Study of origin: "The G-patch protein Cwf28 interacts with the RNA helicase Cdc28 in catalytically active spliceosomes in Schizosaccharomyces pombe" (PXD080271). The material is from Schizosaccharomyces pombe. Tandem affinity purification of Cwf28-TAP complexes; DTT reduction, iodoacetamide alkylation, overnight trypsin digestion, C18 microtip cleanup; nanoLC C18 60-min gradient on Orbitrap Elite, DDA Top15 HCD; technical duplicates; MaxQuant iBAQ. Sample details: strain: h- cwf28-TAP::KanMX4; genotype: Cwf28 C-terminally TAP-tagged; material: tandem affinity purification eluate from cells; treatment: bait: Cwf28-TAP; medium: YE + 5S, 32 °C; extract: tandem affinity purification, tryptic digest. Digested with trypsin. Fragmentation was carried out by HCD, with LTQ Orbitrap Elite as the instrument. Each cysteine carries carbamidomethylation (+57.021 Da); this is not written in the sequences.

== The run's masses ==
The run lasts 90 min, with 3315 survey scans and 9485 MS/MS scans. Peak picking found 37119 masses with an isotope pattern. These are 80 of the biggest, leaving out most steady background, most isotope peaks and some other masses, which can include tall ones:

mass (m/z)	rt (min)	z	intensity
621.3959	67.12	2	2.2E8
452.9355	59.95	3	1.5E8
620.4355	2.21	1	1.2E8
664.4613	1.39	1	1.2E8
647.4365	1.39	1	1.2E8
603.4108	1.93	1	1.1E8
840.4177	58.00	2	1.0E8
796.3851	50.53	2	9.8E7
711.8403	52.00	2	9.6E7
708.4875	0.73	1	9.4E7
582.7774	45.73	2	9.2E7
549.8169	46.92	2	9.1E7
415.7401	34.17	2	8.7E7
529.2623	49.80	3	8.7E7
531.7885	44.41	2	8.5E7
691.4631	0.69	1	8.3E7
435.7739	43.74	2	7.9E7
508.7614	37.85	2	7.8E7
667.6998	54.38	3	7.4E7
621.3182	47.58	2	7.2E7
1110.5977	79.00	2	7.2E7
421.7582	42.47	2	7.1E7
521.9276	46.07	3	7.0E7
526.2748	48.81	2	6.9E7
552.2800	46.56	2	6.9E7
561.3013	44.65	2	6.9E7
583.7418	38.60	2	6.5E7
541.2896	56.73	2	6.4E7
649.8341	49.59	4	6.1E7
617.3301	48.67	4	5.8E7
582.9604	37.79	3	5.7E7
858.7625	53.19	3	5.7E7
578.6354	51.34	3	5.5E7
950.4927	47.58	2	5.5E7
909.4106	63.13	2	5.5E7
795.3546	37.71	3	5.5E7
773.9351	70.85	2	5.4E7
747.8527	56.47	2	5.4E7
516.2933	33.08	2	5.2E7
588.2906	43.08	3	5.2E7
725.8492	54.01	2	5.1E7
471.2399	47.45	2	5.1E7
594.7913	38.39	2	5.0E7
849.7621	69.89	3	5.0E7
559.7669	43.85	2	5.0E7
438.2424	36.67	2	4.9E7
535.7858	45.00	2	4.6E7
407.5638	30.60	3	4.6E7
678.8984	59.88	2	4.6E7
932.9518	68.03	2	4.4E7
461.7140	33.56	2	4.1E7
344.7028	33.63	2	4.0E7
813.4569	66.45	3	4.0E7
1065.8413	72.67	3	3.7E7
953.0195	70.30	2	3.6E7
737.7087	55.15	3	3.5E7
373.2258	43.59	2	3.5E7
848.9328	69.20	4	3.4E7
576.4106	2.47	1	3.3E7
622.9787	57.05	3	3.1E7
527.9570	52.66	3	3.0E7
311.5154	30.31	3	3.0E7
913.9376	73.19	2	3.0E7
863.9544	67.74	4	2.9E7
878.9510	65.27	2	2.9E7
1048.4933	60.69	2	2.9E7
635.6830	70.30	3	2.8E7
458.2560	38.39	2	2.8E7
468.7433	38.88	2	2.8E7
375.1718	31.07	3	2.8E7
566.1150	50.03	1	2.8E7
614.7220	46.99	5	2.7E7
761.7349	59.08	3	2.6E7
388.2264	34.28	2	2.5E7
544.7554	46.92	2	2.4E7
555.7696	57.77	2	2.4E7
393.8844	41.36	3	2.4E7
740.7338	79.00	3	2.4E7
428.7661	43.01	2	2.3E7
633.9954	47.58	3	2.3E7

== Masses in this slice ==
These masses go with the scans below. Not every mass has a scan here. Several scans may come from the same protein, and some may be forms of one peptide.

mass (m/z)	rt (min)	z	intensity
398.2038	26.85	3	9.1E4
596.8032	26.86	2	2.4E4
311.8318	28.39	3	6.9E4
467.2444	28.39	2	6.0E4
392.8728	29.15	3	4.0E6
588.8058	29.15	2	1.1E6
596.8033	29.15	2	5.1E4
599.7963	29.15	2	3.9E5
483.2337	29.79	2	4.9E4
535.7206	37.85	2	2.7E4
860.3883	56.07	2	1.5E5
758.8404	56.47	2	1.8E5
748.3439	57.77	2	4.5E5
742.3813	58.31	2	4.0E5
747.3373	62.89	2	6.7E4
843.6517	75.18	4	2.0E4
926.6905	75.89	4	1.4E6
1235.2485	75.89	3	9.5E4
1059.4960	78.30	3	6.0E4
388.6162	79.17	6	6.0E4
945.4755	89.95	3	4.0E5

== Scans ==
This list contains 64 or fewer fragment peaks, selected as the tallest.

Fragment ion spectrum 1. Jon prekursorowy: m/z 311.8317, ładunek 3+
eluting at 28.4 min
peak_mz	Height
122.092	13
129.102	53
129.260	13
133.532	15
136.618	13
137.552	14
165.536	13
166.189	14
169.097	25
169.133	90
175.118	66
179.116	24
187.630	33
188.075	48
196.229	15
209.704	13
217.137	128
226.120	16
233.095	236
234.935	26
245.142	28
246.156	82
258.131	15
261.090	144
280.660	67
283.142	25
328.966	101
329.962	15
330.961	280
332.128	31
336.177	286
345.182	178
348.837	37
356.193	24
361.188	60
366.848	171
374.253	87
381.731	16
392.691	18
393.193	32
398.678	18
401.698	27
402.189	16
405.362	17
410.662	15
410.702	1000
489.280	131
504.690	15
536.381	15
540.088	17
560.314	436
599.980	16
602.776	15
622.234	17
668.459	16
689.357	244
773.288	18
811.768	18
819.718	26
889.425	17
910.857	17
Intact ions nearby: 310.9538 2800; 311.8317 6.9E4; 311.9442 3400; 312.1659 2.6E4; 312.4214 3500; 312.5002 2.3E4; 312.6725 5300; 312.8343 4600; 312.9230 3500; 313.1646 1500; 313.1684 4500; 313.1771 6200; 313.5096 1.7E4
Best hit: IMEADKAR
Match confidence: 0.99
Next best: none found
Source protein: Pre-mRNA-splicing factor ATP-dependent RNA helicase-like protein cdc28 (cdc28, Q10752)
Annotation:
175.118	y1
246.156	y2
374.253	y3
187.630	y3^2
489.280	y4
245.142	y4^2
560.314	y5
280.660	y5^2
689.357	y6
345.182	y6^2
410.702	y7^2
179.116	y3-17^2
336.177	y6-18^2
401.698	y7-18^2
402.189	y7-17^2
217.137	a2
233.095	internal ME-28
261.090	internal ME
332.128	internal MEA

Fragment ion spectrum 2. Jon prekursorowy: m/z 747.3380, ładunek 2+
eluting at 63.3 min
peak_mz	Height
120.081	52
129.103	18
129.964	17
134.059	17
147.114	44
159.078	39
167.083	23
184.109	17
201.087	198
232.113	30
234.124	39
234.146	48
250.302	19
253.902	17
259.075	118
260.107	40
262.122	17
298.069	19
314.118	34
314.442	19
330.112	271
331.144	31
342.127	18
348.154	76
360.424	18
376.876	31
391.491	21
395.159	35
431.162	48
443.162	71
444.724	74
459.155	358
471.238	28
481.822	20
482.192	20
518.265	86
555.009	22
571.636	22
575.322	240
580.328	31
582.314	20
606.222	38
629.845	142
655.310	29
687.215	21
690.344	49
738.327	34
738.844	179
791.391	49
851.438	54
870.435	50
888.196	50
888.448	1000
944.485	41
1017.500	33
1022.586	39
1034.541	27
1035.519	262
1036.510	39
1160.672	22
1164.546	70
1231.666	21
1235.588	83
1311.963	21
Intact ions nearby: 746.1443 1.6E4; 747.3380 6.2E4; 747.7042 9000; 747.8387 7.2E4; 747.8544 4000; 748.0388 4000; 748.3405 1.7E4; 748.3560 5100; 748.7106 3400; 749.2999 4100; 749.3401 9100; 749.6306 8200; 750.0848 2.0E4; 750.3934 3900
Best hit: [Gln->pyro-Glu]-QM[Oxidation]AEFPTDPMLSK
Match confidence: 0.99
Next best: none found
Source protein: Pre-mRNA-splicing factor ATP-dependent RNA helicase-like protein cdc28 (cdc28, Q10752)
Annotation:
147.114	y1
234.146	y2
575.322	y5
690.344	y6
791.391	y7
888.448	y8
444.724	y8^2
1035.519	y9
518.265	y9^2
1164.546	y10
1235.588	y11
259.075	b2
330.112	b3
459.155	b4
606.222	b5
129.103	y1-18
870.435	y8-18
1017.500	y9-18
395.159	b4-64
431.162	a4
738.327	parent-18^2
201.087	internal AE
348.154	internal AEF
655.310	internal PTDPML
120.081	Imm-F

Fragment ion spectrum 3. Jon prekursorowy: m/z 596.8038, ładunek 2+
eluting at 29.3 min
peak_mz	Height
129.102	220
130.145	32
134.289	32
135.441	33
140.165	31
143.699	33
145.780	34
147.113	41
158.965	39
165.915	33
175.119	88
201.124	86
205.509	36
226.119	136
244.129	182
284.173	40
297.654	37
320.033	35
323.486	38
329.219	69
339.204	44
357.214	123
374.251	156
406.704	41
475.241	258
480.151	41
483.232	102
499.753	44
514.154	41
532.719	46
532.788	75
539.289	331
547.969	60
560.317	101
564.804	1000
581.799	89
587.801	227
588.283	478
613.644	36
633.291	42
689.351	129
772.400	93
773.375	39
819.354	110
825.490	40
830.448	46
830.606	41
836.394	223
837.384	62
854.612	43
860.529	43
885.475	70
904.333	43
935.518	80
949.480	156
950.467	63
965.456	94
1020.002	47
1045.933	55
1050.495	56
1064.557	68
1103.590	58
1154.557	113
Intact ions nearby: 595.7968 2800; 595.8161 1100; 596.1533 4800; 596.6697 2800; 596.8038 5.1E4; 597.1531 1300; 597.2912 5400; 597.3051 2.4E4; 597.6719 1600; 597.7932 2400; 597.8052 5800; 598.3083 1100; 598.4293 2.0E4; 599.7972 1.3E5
Against scan 1, this peptide measures about 259.12 Da heavier. The peaks in common include that scan's y1, y3, y5 and y6.
Best hit: DKIM[Oxidation]EADKAR
Match confidence: 0.99
Next best: none found
Source protein: Pre-mRNA-splicing factor ATP-dependent RNA helicase-like protein cdc28 (cdc28, Q10752)
Annotation:
175.119	y1
374.251	y3
560.317	y5
689.351	y6
836.394	y7
949.480	y8
475.241	y8^2
539.289	y9^2
244.129	b2
357.214	b3
633.291	b5
819.354	b7
885.475	y8-64
226.119	b2-18
339.204	b3-18
329.219	a3
564.804	parent-64^2
587.801	parent-18^2
588.283	parent-17^2

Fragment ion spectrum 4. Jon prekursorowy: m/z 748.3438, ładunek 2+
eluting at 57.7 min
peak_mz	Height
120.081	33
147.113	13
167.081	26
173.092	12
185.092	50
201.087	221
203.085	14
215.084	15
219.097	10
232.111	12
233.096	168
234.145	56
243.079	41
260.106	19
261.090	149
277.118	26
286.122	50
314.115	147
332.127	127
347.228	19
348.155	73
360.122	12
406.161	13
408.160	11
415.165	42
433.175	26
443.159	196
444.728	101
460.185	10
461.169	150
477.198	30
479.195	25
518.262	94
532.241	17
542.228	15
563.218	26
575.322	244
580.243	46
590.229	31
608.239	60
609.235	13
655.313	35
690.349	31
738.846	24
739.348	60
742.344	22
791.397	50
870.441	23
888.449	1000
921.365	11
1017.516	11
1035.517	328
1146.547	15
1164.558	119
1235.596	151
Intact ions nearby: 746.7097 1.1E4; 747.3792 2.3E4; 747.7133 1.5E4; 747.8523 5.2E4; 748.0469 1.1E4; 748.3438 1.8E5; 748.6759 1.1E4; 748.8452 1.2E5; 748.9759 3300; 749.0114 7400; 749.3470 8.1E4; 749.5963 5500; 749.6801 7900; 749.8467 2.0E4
Relative to scan 2, this peptide measures about 2.01 Da heavier. Shared peaks include scan 2's y6, y7, y8, y8^2, y9, y9^2, y10 and y11. Shifted by that mass: that scan's b2 to 261.090, b3 to 332.127, b4 to 461.169, b5 to 608.239.
Best hit: Q[Deamidated]MAEFPTDPMLSK
Match confidence: 0.99
Next best: none found
Source protein: Pre-mRNA-splicing factor ATP-dependent RNA helicase-like protein cdc28 (cdc28, Q10752)
Annotation:
147.113	y1
234.145	y2
347.228	y3
575.322	y5
690.349	y6
791.397	y7
888.449	y8
444.728	y8^2
1035.517	y9
518.262	y9^2
1164.558	y10
1235.596	y11
261.090	b2
332.127	b3
461.169	b4
608.239	b5
921.365	b8
870.441	y8-18
1017.516	y9-18
1146.547	y10-18
243.079	b2-18
314.115	b3-18
443.159	b4-18
590.229	b5-18
233.096	a2
433.175	a4
580.243	a5
173.092	internal AE-28
201.087	internal AE
203.085	internal MA
277.118	internal EF
348.155	internal AEF
479.195	internal MAEF
542.228	internal PTDPM
655.313	internal PTDPML
120.081	Imm-F

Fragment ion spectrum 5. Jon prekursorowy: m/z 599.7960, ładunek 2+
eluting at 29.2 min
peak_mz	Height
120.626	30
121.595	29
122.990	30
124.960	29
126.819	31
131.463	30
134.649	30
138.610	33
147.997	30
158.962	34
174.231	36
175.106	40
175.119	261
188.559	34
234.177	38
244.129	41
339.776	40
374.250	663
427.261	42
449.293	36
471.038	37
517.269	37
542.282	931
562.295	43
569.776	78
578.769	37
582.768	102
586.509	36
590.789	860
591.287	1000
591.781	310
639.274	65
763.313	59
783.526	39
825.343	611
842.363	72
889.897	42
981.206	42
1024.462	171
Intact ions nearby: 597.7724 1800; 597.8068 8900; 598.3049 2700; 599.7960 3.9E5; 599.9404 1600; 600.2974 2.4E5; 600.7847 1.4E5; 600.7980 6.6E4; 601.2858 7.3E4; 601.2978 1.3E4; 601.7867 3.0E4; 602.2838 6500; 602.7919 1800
Against scan 3, the neutral mass is about 5.98 Da heavier. The peaks in common include that scan's b2, y1 and y3. Moved by the same mass, divided by the ion's charge: scan 3's b5 to 639.274, b7 to 825.343, y9^2 to 542.282.
Best hit: DKIMEADKAR with a sodium ion in place of a proton (+21.982 Da) (unlocalised)
Match confidence: 0.60
Next best: none of these (0.40)
Source protein: Pre-mRNA-splicing factor ATP-dependent RNA helicase-like protein cdc28 (cdc28, Q10752), if the peptide is right
Annotation:
175.119	y1
374.250	y3
542.282	y9^2
244.129	b2
639.274	b5
825.343	b7
1024.462	b9
590.789	parent-18^2
591.287	parent-17^2

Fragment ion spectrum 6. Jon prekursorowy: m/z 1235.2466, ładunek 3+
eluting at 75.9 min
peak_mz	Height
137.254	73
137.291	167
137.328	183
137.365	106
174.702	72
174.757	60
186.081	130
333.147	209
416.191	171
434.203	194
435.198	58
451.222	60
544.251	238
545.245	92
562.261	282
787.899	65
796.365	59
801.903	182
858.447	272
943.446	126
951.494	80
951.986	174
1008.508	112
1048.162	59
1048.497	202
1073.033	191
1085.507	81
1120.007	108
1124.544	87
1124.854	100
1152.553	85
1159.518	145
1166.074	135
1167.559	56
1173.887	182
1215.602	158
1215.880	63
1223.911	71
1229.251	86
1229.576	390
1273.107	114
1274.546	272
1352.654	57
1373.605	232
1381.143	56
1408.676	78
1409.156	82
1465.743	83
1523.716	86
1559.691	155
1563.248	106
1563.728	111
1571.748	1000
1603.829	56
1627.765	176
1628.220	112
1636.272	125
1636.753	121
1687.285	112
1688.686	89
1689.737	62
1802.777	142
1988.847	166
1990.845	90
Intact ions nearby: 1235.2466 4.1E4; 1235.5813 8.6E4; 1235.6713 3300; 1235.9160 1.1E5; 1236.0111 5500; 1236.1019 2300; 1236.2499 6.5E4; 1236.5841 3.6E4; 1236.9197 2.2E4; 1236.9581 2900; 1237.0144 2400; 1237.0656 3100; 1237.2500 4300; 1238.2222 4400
Best hit: ANFTQPGGDHLTLLHIWNEWVDTDFSYNWAR
Match confidence: 0.99
Next best: none found
Source protein: Pre-mRNA-splicing factor ATP-dependent RNA helicase-like protein cdc28 (cdc28, Q10752)
Annotation:
796.365	y6
943.446	y7
1159.518	y9
1274.546	y10
1373.605	y11
1559.691	y12
1802.777	y14
1988.847	y15
1120.007	y17^2
1408.676	y22^2
1571.748	y26^2
434.203	b4
562.261	b5
1352.654	b13
1465.743	b14
801.903	b15^2
858.447	b16^2
951.494	b17^2
1008.508	b18^2
1073.033	b19^2
1166.074	b20^2
1215.602	b21^2
1273.107	b22^2
1381.143	b24^2
1636.753	b28^2
1167.559	y18-18^2
1563.248	y26-17^2
416.191	b4-18
544.251	b5-18
545.245	b5-17
1627.765	b28-18^2
1628.220	b28-17^2
1229.251	parent-18^3
1229.576	parent-17^3

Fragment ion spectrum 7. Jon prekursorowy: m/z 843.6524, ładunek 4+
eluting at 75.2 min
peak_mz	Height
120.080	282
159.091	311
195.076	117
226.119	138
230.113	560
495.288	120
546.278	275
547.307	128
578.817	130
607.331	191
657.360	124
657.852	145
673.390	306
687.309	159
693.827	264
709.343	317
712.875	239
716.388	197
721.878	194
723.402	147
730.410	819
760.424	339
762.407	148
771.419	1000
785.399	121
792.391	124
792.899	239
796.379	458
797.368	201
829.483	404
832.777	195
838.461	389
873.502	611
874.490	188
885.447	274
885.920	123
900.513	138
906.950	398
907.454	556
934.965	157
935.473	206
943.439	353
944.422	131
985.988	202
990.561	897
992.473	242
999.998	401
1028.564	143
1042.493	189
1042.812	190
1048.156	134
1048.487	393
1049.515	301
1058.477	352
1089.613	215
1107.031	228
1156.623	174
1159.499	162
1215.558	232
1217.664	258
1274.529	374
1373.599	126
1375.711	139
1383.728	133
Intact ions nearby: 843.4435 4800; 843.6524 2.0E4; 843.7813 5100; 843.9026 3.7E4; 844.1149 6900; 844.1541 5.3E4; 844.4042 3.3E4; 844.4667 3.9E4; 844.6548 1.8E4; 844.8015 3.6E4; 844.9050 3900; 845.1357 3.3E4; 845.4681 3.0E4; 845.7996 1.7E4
Compared with scan 6, this peptide measures about 332.14 Da lighter. Recurring here: scan 6's y6, y7, y9, y10 and y11. Moved by the same mass, divided by the ion's charge: scan 6's b19^2 to 906.950 (b16^2 here), b20^2 to 999.998 (b17^2 here), b21^2 to 1049.515 (b18^2 here), b22^2 to 1107.031 (b19^2 here).
Best hit: TQPGGDHLTLLHIWNEWVDTDFSYNWAR
Match confidence: 0.90
Next best: none found
Source protein: Pre-mRNA-splicing factor ATP-dependent RNA helicase-like protein cdc28 (cdc28, Q10752)
Annotation:
546.278	y4
709.343	y5
796.379	y6
943.439	y7
1058.477	y8
1159.499	y9
1274.529	y10
1373.599	y11
687.309	y11^2
1048.156	y26^3
230.113	b2
1383.728	b13
785.399	b14^2
906.950	b16^2
999.998	b17^2
1049.515	b18^2
1107.031	b19^2
1042.812	b26^3
120.080	Imm-F
159.091	Imm-W
907.454	b16^2 isotope
1048.487	y26^3 isotope

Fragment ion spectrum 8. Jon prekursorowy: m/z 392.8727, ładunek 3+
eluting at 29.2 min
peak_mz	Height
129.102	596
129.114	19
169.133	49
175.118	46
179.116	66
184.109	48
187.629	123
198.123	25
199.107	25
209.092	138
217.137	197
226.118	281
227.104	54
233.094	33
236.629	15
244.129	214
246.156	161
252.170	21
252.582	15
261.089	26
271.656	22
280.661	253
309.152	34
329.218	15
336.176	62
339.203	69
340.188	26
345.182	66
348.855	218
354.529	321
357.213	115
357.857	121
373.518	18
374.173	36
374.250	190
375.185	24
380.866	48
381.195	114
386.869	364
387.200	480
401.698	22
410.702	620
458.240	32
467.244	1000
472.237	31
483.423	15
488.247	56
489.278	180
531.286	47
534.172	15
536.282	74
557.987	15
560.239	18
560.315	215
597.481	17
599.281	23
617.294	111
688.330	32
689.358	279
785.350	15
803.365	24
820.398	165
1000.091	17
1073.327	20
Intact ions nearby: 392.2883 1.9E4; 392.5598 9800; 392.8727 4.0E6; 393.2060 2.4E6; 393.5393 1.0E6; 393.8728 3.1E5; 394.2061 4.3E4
Relative to scan 3, this peptide measures about 16.00 Da lighter. Recurring here: that scan's b2, b3, y1, y3, y5 and y6. Moved by the same mass, divided by the ion's charge: that scan's b5 to 617.294, b7 to 803.365, y7 to 820.398, y8^2 to 467.244, y9^2 to 531.286.
Best hit: DKIMEADKAR
Match confidence: 0.99
Next best: none found
Source protein: Pre-mRNA-splicing factor ATP-dependent RNA helicase-like protein cdc28 (cdc28, Q10752)
Annotation:
175.118	y1
246.156	y2
374.250	y3
187.629	y3^2
489.278	y4
560.315	y5
280.661	y5^2
689.358	y6
345.182	y6^2
820.398	y7
410.702	y7^2
467.244	y8^2
531.286	y9^2
354.529	y9^3
244.129	b2
357.213	b3
617.294	b5
309.152	b5^2
688.330	b6
803.365	b7
179.116	y3-17^2
236.629	y4-17^2
271.656	y5-18^2
336.176	y6-18^2
401.698	y7-18^2
458.240	y8-18^2
226.118	b2-18
227.104	b2-17
339.203	b3-18
340.188	b3-17
599.281	b5-18
785.350	b7-18
329.218	a3
386.869	parent-18^3
387.200	parent-17^3
233.094	internal ME-28
261.089	internal ME
374.173	internal IME
129.114	Imm-R

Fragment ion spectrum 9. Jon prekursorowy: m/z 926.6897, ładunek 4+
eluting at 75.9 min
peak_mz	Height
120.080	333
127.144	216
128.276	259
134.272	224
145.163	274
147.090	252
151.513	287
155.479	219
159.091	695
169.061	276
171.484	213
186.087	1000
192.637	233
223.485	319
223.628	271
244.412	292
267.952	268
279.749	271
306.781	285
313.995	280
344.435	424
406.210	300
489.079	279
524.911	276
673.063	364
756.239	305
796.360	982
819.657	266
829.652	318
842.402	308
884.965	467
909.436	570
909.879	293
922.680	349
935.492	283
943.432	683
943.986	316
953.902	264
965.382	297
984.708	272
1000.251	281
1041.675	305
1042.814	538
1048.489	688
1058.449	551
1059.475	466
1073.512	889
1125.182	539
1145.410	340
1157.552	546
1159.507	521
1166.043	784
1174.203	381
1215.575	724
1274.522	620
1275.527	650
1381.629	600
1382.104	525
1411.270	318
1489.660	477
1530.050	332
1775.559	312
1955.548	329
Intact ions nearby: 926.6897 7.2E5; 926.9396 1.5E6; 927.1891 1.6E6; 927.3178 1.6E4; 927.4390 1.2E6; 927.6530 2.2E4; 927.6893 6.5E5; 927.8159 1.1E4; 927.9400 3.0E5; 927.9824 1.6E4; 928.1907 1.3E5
The same neutral mass as scan 6, at another charge and at about the same time. The peaks in common include that scan's b21^2, y6, y7, y9 and y10.
Best hit: ANFTQPGGDHLTLLHIWNEWVDTDFSYNWAR
Match confidence: 0.60
Next best: none of these (0.40)
Source protein: Pre-mRNA-splicing factor ATP-dependent RNA helicase-like protein cdc28 (cdc28, Q10752), if the peptide is right
Annotation:
796.360	y6
943.432	y7
1058.449	y8
1159.507	y9
1274.522	y10
186.087	b2
1166.043	b20^2
1215.575	b21^2
169.061	b2-17
1157.552	b20-17^2
1489.660	b26-17^2
120.080	Imm-F
159.091	Imm-W
1275.527	y10 isotope

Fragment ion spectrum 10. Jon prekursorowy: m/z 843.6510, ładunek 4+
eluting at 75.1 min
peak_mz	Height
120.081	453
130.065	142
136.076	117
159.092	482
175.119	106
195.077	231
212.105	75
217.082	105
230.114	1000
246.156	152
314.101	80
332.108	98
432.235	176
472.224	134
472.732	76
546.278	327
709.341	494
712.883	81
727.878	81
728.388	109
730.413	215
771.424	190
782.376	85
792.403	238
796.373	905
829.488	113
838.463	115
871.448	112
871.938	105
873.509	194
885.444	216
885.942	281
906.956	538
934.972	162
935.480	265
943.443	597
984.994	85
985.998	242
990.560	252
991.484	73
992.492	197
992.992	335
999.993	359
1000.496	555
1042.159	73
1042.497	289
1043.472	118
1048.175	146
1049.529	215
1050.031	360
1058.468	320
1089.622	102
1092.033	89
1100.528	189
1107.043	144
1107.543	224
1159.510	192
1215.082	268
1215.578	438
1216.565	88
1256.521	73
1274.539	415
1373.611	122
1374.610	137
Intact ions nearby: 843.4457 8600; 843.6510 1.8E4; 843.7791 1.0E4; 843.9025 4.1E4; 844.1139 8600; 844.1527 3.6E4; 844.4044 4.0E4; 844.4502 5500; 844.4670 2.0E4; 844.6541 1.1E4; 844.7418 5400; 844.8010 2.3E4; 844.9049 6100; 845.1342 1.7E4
Same precursor as scan 7 and at about the same time. The peaks in common include scan 7's y4, y5, y6, y7, y8, y9, y10 and y11.
Best hit: TQPGGDHLTLLHIWNEWVDTDFSYNWAR
Match confidence: 0.90
Next best: none found
Source protein: Pre-mRNA-splicing factor ATP-dependent RNA helicase-like protein cdc28 (cdc28, Q10752)
Annotation:
175.119	y1
246.156	y2
432.235	y3
546.278	y4
709.341	y5
796.373	y6
943.443	y7
472.224	y7^2
1058.468	y8
1159.510	y9
1274.539	y10
1373.611	y11
230.114	b2
906.956	b16^2
999.993	b17^2
1049.529	b18^2
1107.043	b19^2
1215.082	b21^2
212.105	b2-18
991.484	b17-17^2
217.082	internal DT
314.101	internal DTD-18
332.108	internal DTD
120.081	Imm-F
136.076	Imm-Y
159.092	Imm-W
1000.496	b17^2 isotope
1050.031	b18^2 isotope
1107.543	b19^2 isotope
1215.578	b21^2 isotope
1374.610	y11 isotope

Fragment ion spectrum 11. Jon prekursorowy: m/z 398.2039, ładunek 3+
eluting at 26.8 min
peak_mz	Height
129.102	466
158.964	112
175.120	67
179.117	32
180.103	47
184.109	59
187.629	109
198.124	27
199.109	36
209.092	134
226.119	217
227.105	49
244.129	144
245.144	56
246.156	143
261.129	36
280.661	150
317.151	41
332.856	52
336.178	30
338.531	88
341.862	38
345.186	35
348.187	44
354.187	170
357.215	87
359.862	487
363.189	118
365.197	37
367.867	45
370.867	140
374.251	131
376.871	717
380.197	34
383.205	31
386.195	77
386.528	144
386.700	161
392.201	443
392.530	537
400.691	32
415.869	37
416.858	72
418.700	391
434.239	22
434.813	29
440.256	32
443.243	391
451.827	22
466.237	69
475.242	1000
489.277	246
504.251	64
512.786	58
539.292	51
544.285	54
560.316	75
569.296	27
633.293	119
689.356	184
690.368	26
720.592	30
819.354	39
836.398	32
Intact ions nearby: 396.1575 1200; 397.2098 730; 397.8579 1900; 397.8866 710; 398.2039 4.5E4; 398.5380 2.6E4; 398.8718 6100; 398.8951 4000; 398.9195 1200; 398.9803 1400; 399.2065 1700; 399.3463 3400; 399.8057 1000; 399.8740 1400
Same neutral mass as scan 3, in a different charge state, but 3 min earlier. The peaks in common include scan 3's b7, y1, y3, y5, y6, y7, y8^2 and y9^2.
Best hit: DKIM[Oxidation]EADKAR
Match confidence: 0.99
Next best: none found
Source protein: Pre-mRNA-splicing factor ATP-dependent RNA helicase-like protein cdc28 (cdc28, Q10752)
Annotation:
175.120	y1
246.156	y2
374.251	y3
187.629	y3^2
489.277	y4
245.144	y4^2
560.316	y5
280.661	y5^2
689.356	y6
345.186	y6^2
836.398	y7
418.700	y7^2
475.242	y8^2
539.292	y9^2
359.862	y9^3
244.129	b2
357.215	b3
504.251	b4
633.293	b5
317.151	b5^2
819.354	b7
179.117	y3-17^2
336.178	y6-18^2
386.700	y7-64^2
443.243	y8-64^2
466.237	y8-18^2
226.119	b2-18
227.105	b2-17
569.296	b5-64
376.871	parent-64^3
392.201	parent-18^3
392.530	parent-17^3
261.129	internal IM[Oxidation]

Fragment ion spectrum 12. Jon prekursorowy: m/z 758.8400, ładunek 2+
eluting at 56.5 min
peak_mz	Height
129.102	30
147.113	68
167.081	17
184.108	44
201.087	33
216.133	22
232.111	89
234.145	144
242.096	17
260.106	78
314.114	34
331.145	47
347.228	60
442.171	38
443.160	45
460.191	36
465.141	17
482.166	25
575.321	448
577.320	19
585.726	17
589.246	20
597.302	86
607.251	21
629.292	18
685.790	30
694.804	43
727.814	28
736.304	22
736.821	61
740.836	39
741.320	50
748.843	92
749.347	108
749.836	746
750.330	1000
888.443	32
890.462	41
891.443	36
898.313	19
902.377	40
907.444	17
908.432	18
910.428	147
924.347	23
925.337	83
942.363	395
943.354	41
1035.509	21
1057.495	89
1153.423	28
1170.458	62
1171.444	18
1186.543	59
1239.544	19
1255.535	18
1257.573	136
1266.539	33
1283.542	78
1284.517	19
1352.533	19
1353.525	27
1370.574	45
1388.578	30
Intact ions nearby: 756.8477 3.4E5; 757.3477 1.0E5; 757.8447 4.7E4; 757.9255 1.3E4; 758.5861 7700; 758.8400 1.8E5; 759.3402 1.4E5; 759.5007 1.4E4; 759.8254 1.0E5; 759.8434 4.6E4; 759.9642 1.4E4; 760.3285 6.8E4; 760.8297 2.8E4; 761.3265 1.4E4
Against scan 4, the neutral mass is about 20.99 Da heavier. Recurring here: that scan's y1, y2, y3 and y5. Moved by the same mass: that scan's b8 to 942.363.
Best hit: QMAEFPTDPMLSK with a sodium ion in place of a proton (+21.982 Da) (unlocalised)
Match confidence: 0.90
Next best: none found
Source protein: Pre-mRNA-splicing factor ATP-dependent RNA helicase-like protein cdc28 (cdc28, Q10752)
Annotation:
147.113	y1
234.145	y2
347.228	y3
575.321	y5
910.428	y8
1057.495	y9
1186.543	y10
1257.573	y11
629.292	y11^2
260.106	b2
331.145	b3
460.191	b4
607.251	b5
942.363	b8
1170.458	b10
1283.542	b11
1370.574	b12
129.102	y1-18
216.133	y2-18
242.096	b2-18
314.114	b3-17
442.171	b4-18
443.160	b4-17
589.246	b5-18
924.347	b8-18
925.337	b8-17
1153.423	b10-17
232.111	a2
749.836	parent-18^2
750.330	parent-17^2
201.087	internal AE

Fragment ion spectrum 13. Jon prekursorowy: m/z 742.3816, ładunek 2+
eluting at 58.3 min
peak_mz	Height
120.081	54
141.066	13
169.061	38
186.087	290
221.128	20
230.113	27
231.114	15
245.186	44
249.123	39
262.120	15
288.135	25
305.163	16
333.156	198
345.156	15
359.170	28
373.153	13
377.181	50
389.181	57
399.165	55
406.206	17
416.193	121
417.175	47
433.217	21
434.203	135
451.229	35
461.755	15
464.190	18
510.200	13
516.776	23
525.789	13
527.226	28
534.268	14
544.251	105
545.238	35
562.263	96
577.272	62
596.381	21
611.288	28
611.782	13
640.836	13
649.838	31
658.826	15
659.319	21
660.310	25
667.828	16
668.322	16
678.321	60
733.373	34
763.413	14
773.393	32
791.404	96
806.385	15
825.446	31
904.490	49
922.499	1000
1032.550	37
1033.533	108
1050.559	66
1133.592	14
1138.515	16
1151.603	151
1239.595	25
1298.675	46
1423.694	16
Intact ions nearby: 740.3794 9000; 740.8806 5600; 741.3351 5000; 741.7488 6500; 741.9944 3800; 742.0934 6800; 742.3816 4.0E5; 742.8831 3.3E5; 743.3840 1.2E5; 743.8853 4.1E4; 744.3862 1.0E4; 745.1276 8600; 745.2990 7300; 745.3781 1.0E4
Compared with scan 6, this peptide measures about 2219.97 Da lighter. Shared peaks include scan 6's b4 and b5. Shifted by that mass, divided by the ion's charge: scan 6's y26^2 to 461.755 (y9^2 here).
Best hit: ANFTQPGGDHLTLL
Match confidence: 0.99
Next best: none found
Source protein: Pre-mRNA-splicing factor ATP-dependent RNA helicase-like protein cdc28 (cdc28, Q10752)
Annotation:
245.186	y2
596.381	y5
825.446	y8
922.499	y9
461.755	y9^2
1050.559	y10
1151.603	y11
1298.675	y12
649.838	y12^2
186.087	b2
333.156	b3
434.203	b4
562.263	b5
659.319	b6
904.490	y9-18
1032.550	y10-18
1033.533	y10-17
516.776	y10-18^2
1133.592	y11-18
640.836	y12-18^2
169.061	b2-17
416.193	b4-18
417.175	b4-17
544.251	b5-18
545.238	b5-17
611.288	b12-18^2
611.782	b12-17^2
667.828	b13-18^2
668.322	b13-17^2
305.163	a3
406.206	a4
534.268	a5
733.373	parent-18^2
221.128	internal FT-28
230.113	internal TQ
231.114	internal FT-18
249.123	internal FT
262.120	internal NF
359.170	internal FTQ-18
377.181	internal FTQ
464.190	internal PGGDH
577.272	internal PGGDHL
120.081	Imm-F

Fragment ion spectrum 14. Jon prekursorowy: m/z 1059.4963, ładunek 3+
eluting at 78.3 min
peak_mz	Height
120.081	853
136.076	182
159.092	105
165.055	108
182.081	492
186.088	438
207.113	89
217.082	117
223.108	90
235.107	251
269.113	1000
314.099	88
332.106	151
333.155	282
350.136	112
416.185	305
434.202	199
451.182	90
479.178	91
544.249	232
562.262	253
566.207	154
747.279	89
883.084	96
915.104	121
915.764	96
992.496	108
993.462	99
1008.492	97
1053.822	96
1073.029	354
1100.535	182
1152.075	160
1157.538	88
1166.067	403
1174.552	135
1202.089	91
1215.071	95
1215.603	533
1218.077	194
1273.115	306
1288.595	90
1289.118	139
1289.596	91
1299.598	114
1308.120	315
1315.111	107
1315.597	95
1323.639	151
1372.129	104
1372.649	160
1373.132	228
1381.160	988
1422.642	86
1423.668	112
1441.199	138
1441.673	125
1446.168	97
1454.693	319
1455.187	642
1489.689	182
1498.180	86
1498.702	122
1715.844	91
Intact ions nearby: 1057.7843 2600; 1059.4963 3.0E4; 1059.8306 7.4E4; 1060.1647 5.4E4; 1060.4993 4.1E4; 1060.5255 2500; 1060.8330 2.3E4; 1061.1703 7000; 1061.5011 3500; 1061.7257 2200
Relative to scan 6, the neutral mass is about 527.25 Da lighter. Shared peaks include that scan's b4, b5, b19^2, b20^2, b21^2, b22^2 and b24^2. Shifted by that mass, divided by the ion's charge: scan 6's y6 to 269.113 (y2 here), y7 to 416.185 (y3 here), y10 to 747.279 (y6 here), y26^2 to 1308.120 (y22^2 here).
Best hit: ANFTQPGGDHLTLLHIWNEWVDTDFSY
Match confidence: 0.99
Next best: none found
Source protein: Pre-mRNA-splicing factor ATP-dependent RNA helicase-like protein cdc28 (cdc28, Q10752)
Annotation:
182.081	y1
269.113	y2
416.185	y3
747.279	y6
1308.120	y22^2
1372.129	y23^2
186.088	b2
333.155	b3
434.202	b4
562.262	b5
1073.029	b19^2
1166.067	b20^2
1215.603	b21^2
1273.115	b22^2
1323.639	b23^2
1381.160	b24^2
1454.693	b25^2
1299.598	y22-17^2
544.249	b5-18
1315.111	b23-17^2
1372.649	b24-17^2
1446.168	b25-17^2
1489.689	b26-17^2
1053.822	parent-17^3
207.113	internal FS-28
217.082	internal DT
235.107	internal FS
314.099	internal DTD-18
332.106	internal DTD
350.136	internal DFS
451.182	internal TDFS
479.178	internal DTDF
120.081	Imm-F
136.076	Imm-Y
159.092	Imm-W
1455.187	b25^2 isotope

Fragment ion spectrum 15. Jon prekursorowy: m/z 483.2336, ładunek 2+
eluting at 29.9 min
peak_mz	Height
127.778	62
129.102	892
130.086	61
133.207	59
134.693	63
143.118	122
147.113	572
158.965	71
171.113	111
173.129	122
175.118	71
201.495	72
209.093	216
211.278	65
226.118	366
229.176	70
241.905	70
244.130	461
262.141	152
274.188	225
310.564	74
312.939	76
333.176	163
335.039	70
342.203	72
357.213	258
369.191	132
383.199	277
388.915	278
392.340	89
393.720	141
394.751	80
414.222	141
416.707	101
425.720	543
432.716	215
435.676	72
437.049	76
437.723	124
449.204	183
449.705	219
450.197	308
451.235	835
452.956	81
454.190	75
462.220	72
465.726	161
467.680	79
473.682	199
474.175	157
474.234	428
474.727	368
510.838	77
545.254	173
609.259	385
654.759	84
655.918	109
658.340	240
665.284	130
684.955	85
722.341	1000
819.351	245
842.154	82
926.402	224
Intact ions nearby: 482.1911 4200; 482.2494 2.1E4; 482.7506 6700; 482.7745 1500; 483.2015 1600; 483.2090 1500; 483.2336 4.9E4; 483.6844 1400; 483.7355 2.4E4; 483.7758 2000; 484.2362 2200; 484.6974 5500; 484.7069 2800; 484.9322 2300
Compared with scan 11, this peptide measures about 227.14 Da lighter. Shared peaks include scan 11's b2, b3 and b7. Moved by the same mass: scan 11's y3 to 147.113 (y1 here), y4 to 262.141 (y2 here), y5 to 333.176 (y3 here), y6 to 462.220 (y4 here), y7 to 609.259 (y5 here).
Best hit: DKIM[Oxidation]EADK
Match confidence: 0.99
Next best: none found
Source protein: Pre-mRNA-splicing factor ATP-dependent RNA helicase-like protein cdc28 (cdc28, Q10752)
Annotation:
147.113	y1
262.141	y2
333.176	y3
462.220	y4
609.259	y5
722.341	y6
425.720	y7^2
244.130	b2
357.213	b3
819.351	b7
129.102	y1-18
130.086	y1-17
545.254	y5-64
658.340	y6-64
393.720	y7-64^2
226.118	b2-18
451.235	parent-64^2
474.234	parent-18^2
474.727	parent-17^2

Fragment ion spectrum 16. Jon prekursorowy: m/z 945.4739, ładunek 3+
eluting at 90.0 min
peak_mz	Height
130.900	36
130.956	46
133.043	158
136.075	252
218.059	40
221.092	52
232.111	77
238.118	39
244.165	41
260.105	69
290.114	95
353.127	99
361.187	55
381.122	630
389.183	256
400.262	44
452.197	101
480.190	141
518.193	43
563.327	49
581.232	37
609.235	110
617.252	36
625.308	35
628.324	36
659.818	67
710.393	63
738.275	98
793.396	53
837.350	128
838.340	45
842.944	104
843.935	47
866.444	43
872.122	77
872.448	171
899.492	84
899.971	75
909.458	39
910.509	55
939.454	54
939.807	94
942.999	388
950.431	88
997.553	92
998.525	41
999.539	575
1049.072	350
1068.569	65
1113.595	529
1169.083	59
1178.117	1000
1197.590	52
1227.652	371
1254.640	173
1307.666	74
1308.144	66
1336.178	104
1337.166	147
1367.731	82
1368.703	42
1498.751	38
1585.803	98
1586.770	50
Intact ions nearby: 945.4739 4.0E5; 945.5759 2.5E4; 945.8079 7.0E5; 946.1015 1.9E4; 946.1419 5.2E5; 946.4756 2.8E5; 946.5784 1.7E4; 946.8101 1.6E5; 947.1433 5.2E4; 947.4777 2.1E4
Best hit: YGCVEEVLSIVSMLGEASSLFYRPK
Match confidence: 0.99
Next best: none found
Source protein: Pre-mRNA-splicing factor ATP-dependent RNA helicase-like protein cdc28 (cdc28, Q10752)
Annotation:
244.165	y2
400.262	y3
563.327	y4
710.393	y5
910.509	y7
997.553	y8
1068.569	y9
1254.640	y11
1367.731	y12
1498.751	y13
1585.803	y14
793.396	y14^2
842.944	y15^2
899.492	y16^2
942.999	y17^2
999.539	y18^2
1049.072	y19^2
1113.595	y20^2
1178.117	y21^2
1227.652	y22^2
1307.666	y23^2
1336.178	y24^2
221.092	b2
381.122	b3
480.190	b4
609.235	b5
738.275	b6
837.350	b7
950.431	b8
353.127	a3
452.197	a4
939.807	parent-17^3
218.059	internal GC
232.111	internal CV-28
260.105	internal CV
389.183	internal SMLG
518.193	internal CVEE
133.043	Imm-C(cam)
136.075	Imm-Y

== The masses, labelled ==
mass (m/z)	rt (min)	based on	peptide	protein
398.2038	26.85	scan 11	DKIM[Oxidation]EADKAR	cdc28
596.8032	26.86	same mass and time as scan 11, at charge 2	DKIM[Oxidation]EADKAR	cdc28
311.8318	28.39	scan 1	IMEADKAR	cdc28
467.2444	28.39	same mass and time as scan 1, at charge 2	IMEADKAR	cdc28
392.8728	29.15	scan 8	DKIMEADKAR	cdc28
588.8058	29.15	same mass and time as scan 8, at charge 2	DKIMEADKAR	cdc28
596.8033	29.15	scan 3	DKIM[Oxidation]EADKAR	cdc28
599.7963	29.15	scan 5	DKIMEADKAR with a sodium ion in place of a proton (+21.982 Da) (unlocalised) (uncertain)	cdc28, if the peptide is right
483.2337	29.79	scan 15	DKIM[Oxidation]EADK	cdc28
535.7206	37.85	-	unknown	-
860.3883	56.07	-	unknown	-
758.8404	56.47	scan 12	QMAEFPTDPMLSK + a sodium ion in place of a proton (+21.982 Da) (site open)	cdc28
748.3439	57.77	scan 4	Q[Deamidated]MAEFPTDPMLSK	cdc28
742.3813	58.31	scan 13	ANFTQPGGDHLTLL	cdc28
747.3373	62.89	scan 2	[Gln->pyro-Glu]-QM[Oxidation]AEFPTDPMLSK	cdc28
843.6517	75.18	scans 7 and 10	TQPGGDHLTLLHIWNEWVDTDFSYNWAR	cdc28
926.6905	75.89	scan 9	ANFTQPGGDHLTLLHIWNEWVDTDFSYNWAR (uncertain)	cdc28, if the peptide is right
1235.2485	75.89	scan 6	ANFTQPGGDHLTLLHIWNEWVDTDFSYNWAR	cdc28
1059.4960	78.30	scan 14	ANFTQPGGDHLTLLHIWNEWVDTDFSY	cdc28
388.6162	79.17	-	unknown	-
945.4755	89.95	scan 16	YGCVEEVLSIVSMLGEASSLFYRPK	cdc28

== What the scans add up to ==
- Scans 1, 2, 3, 4, 6, 7, 8, 10, 11, 12, 13, 14, 15 and 16: 9 peptides of Pre-mRNA-splicing factor ATP-dependent RNA helicase-like protein cdc28 (cdc28, Q10752). These scans cover residues 833-845 and 853-918 of its 1055 residues. Scans 5 and 9 may belong here too.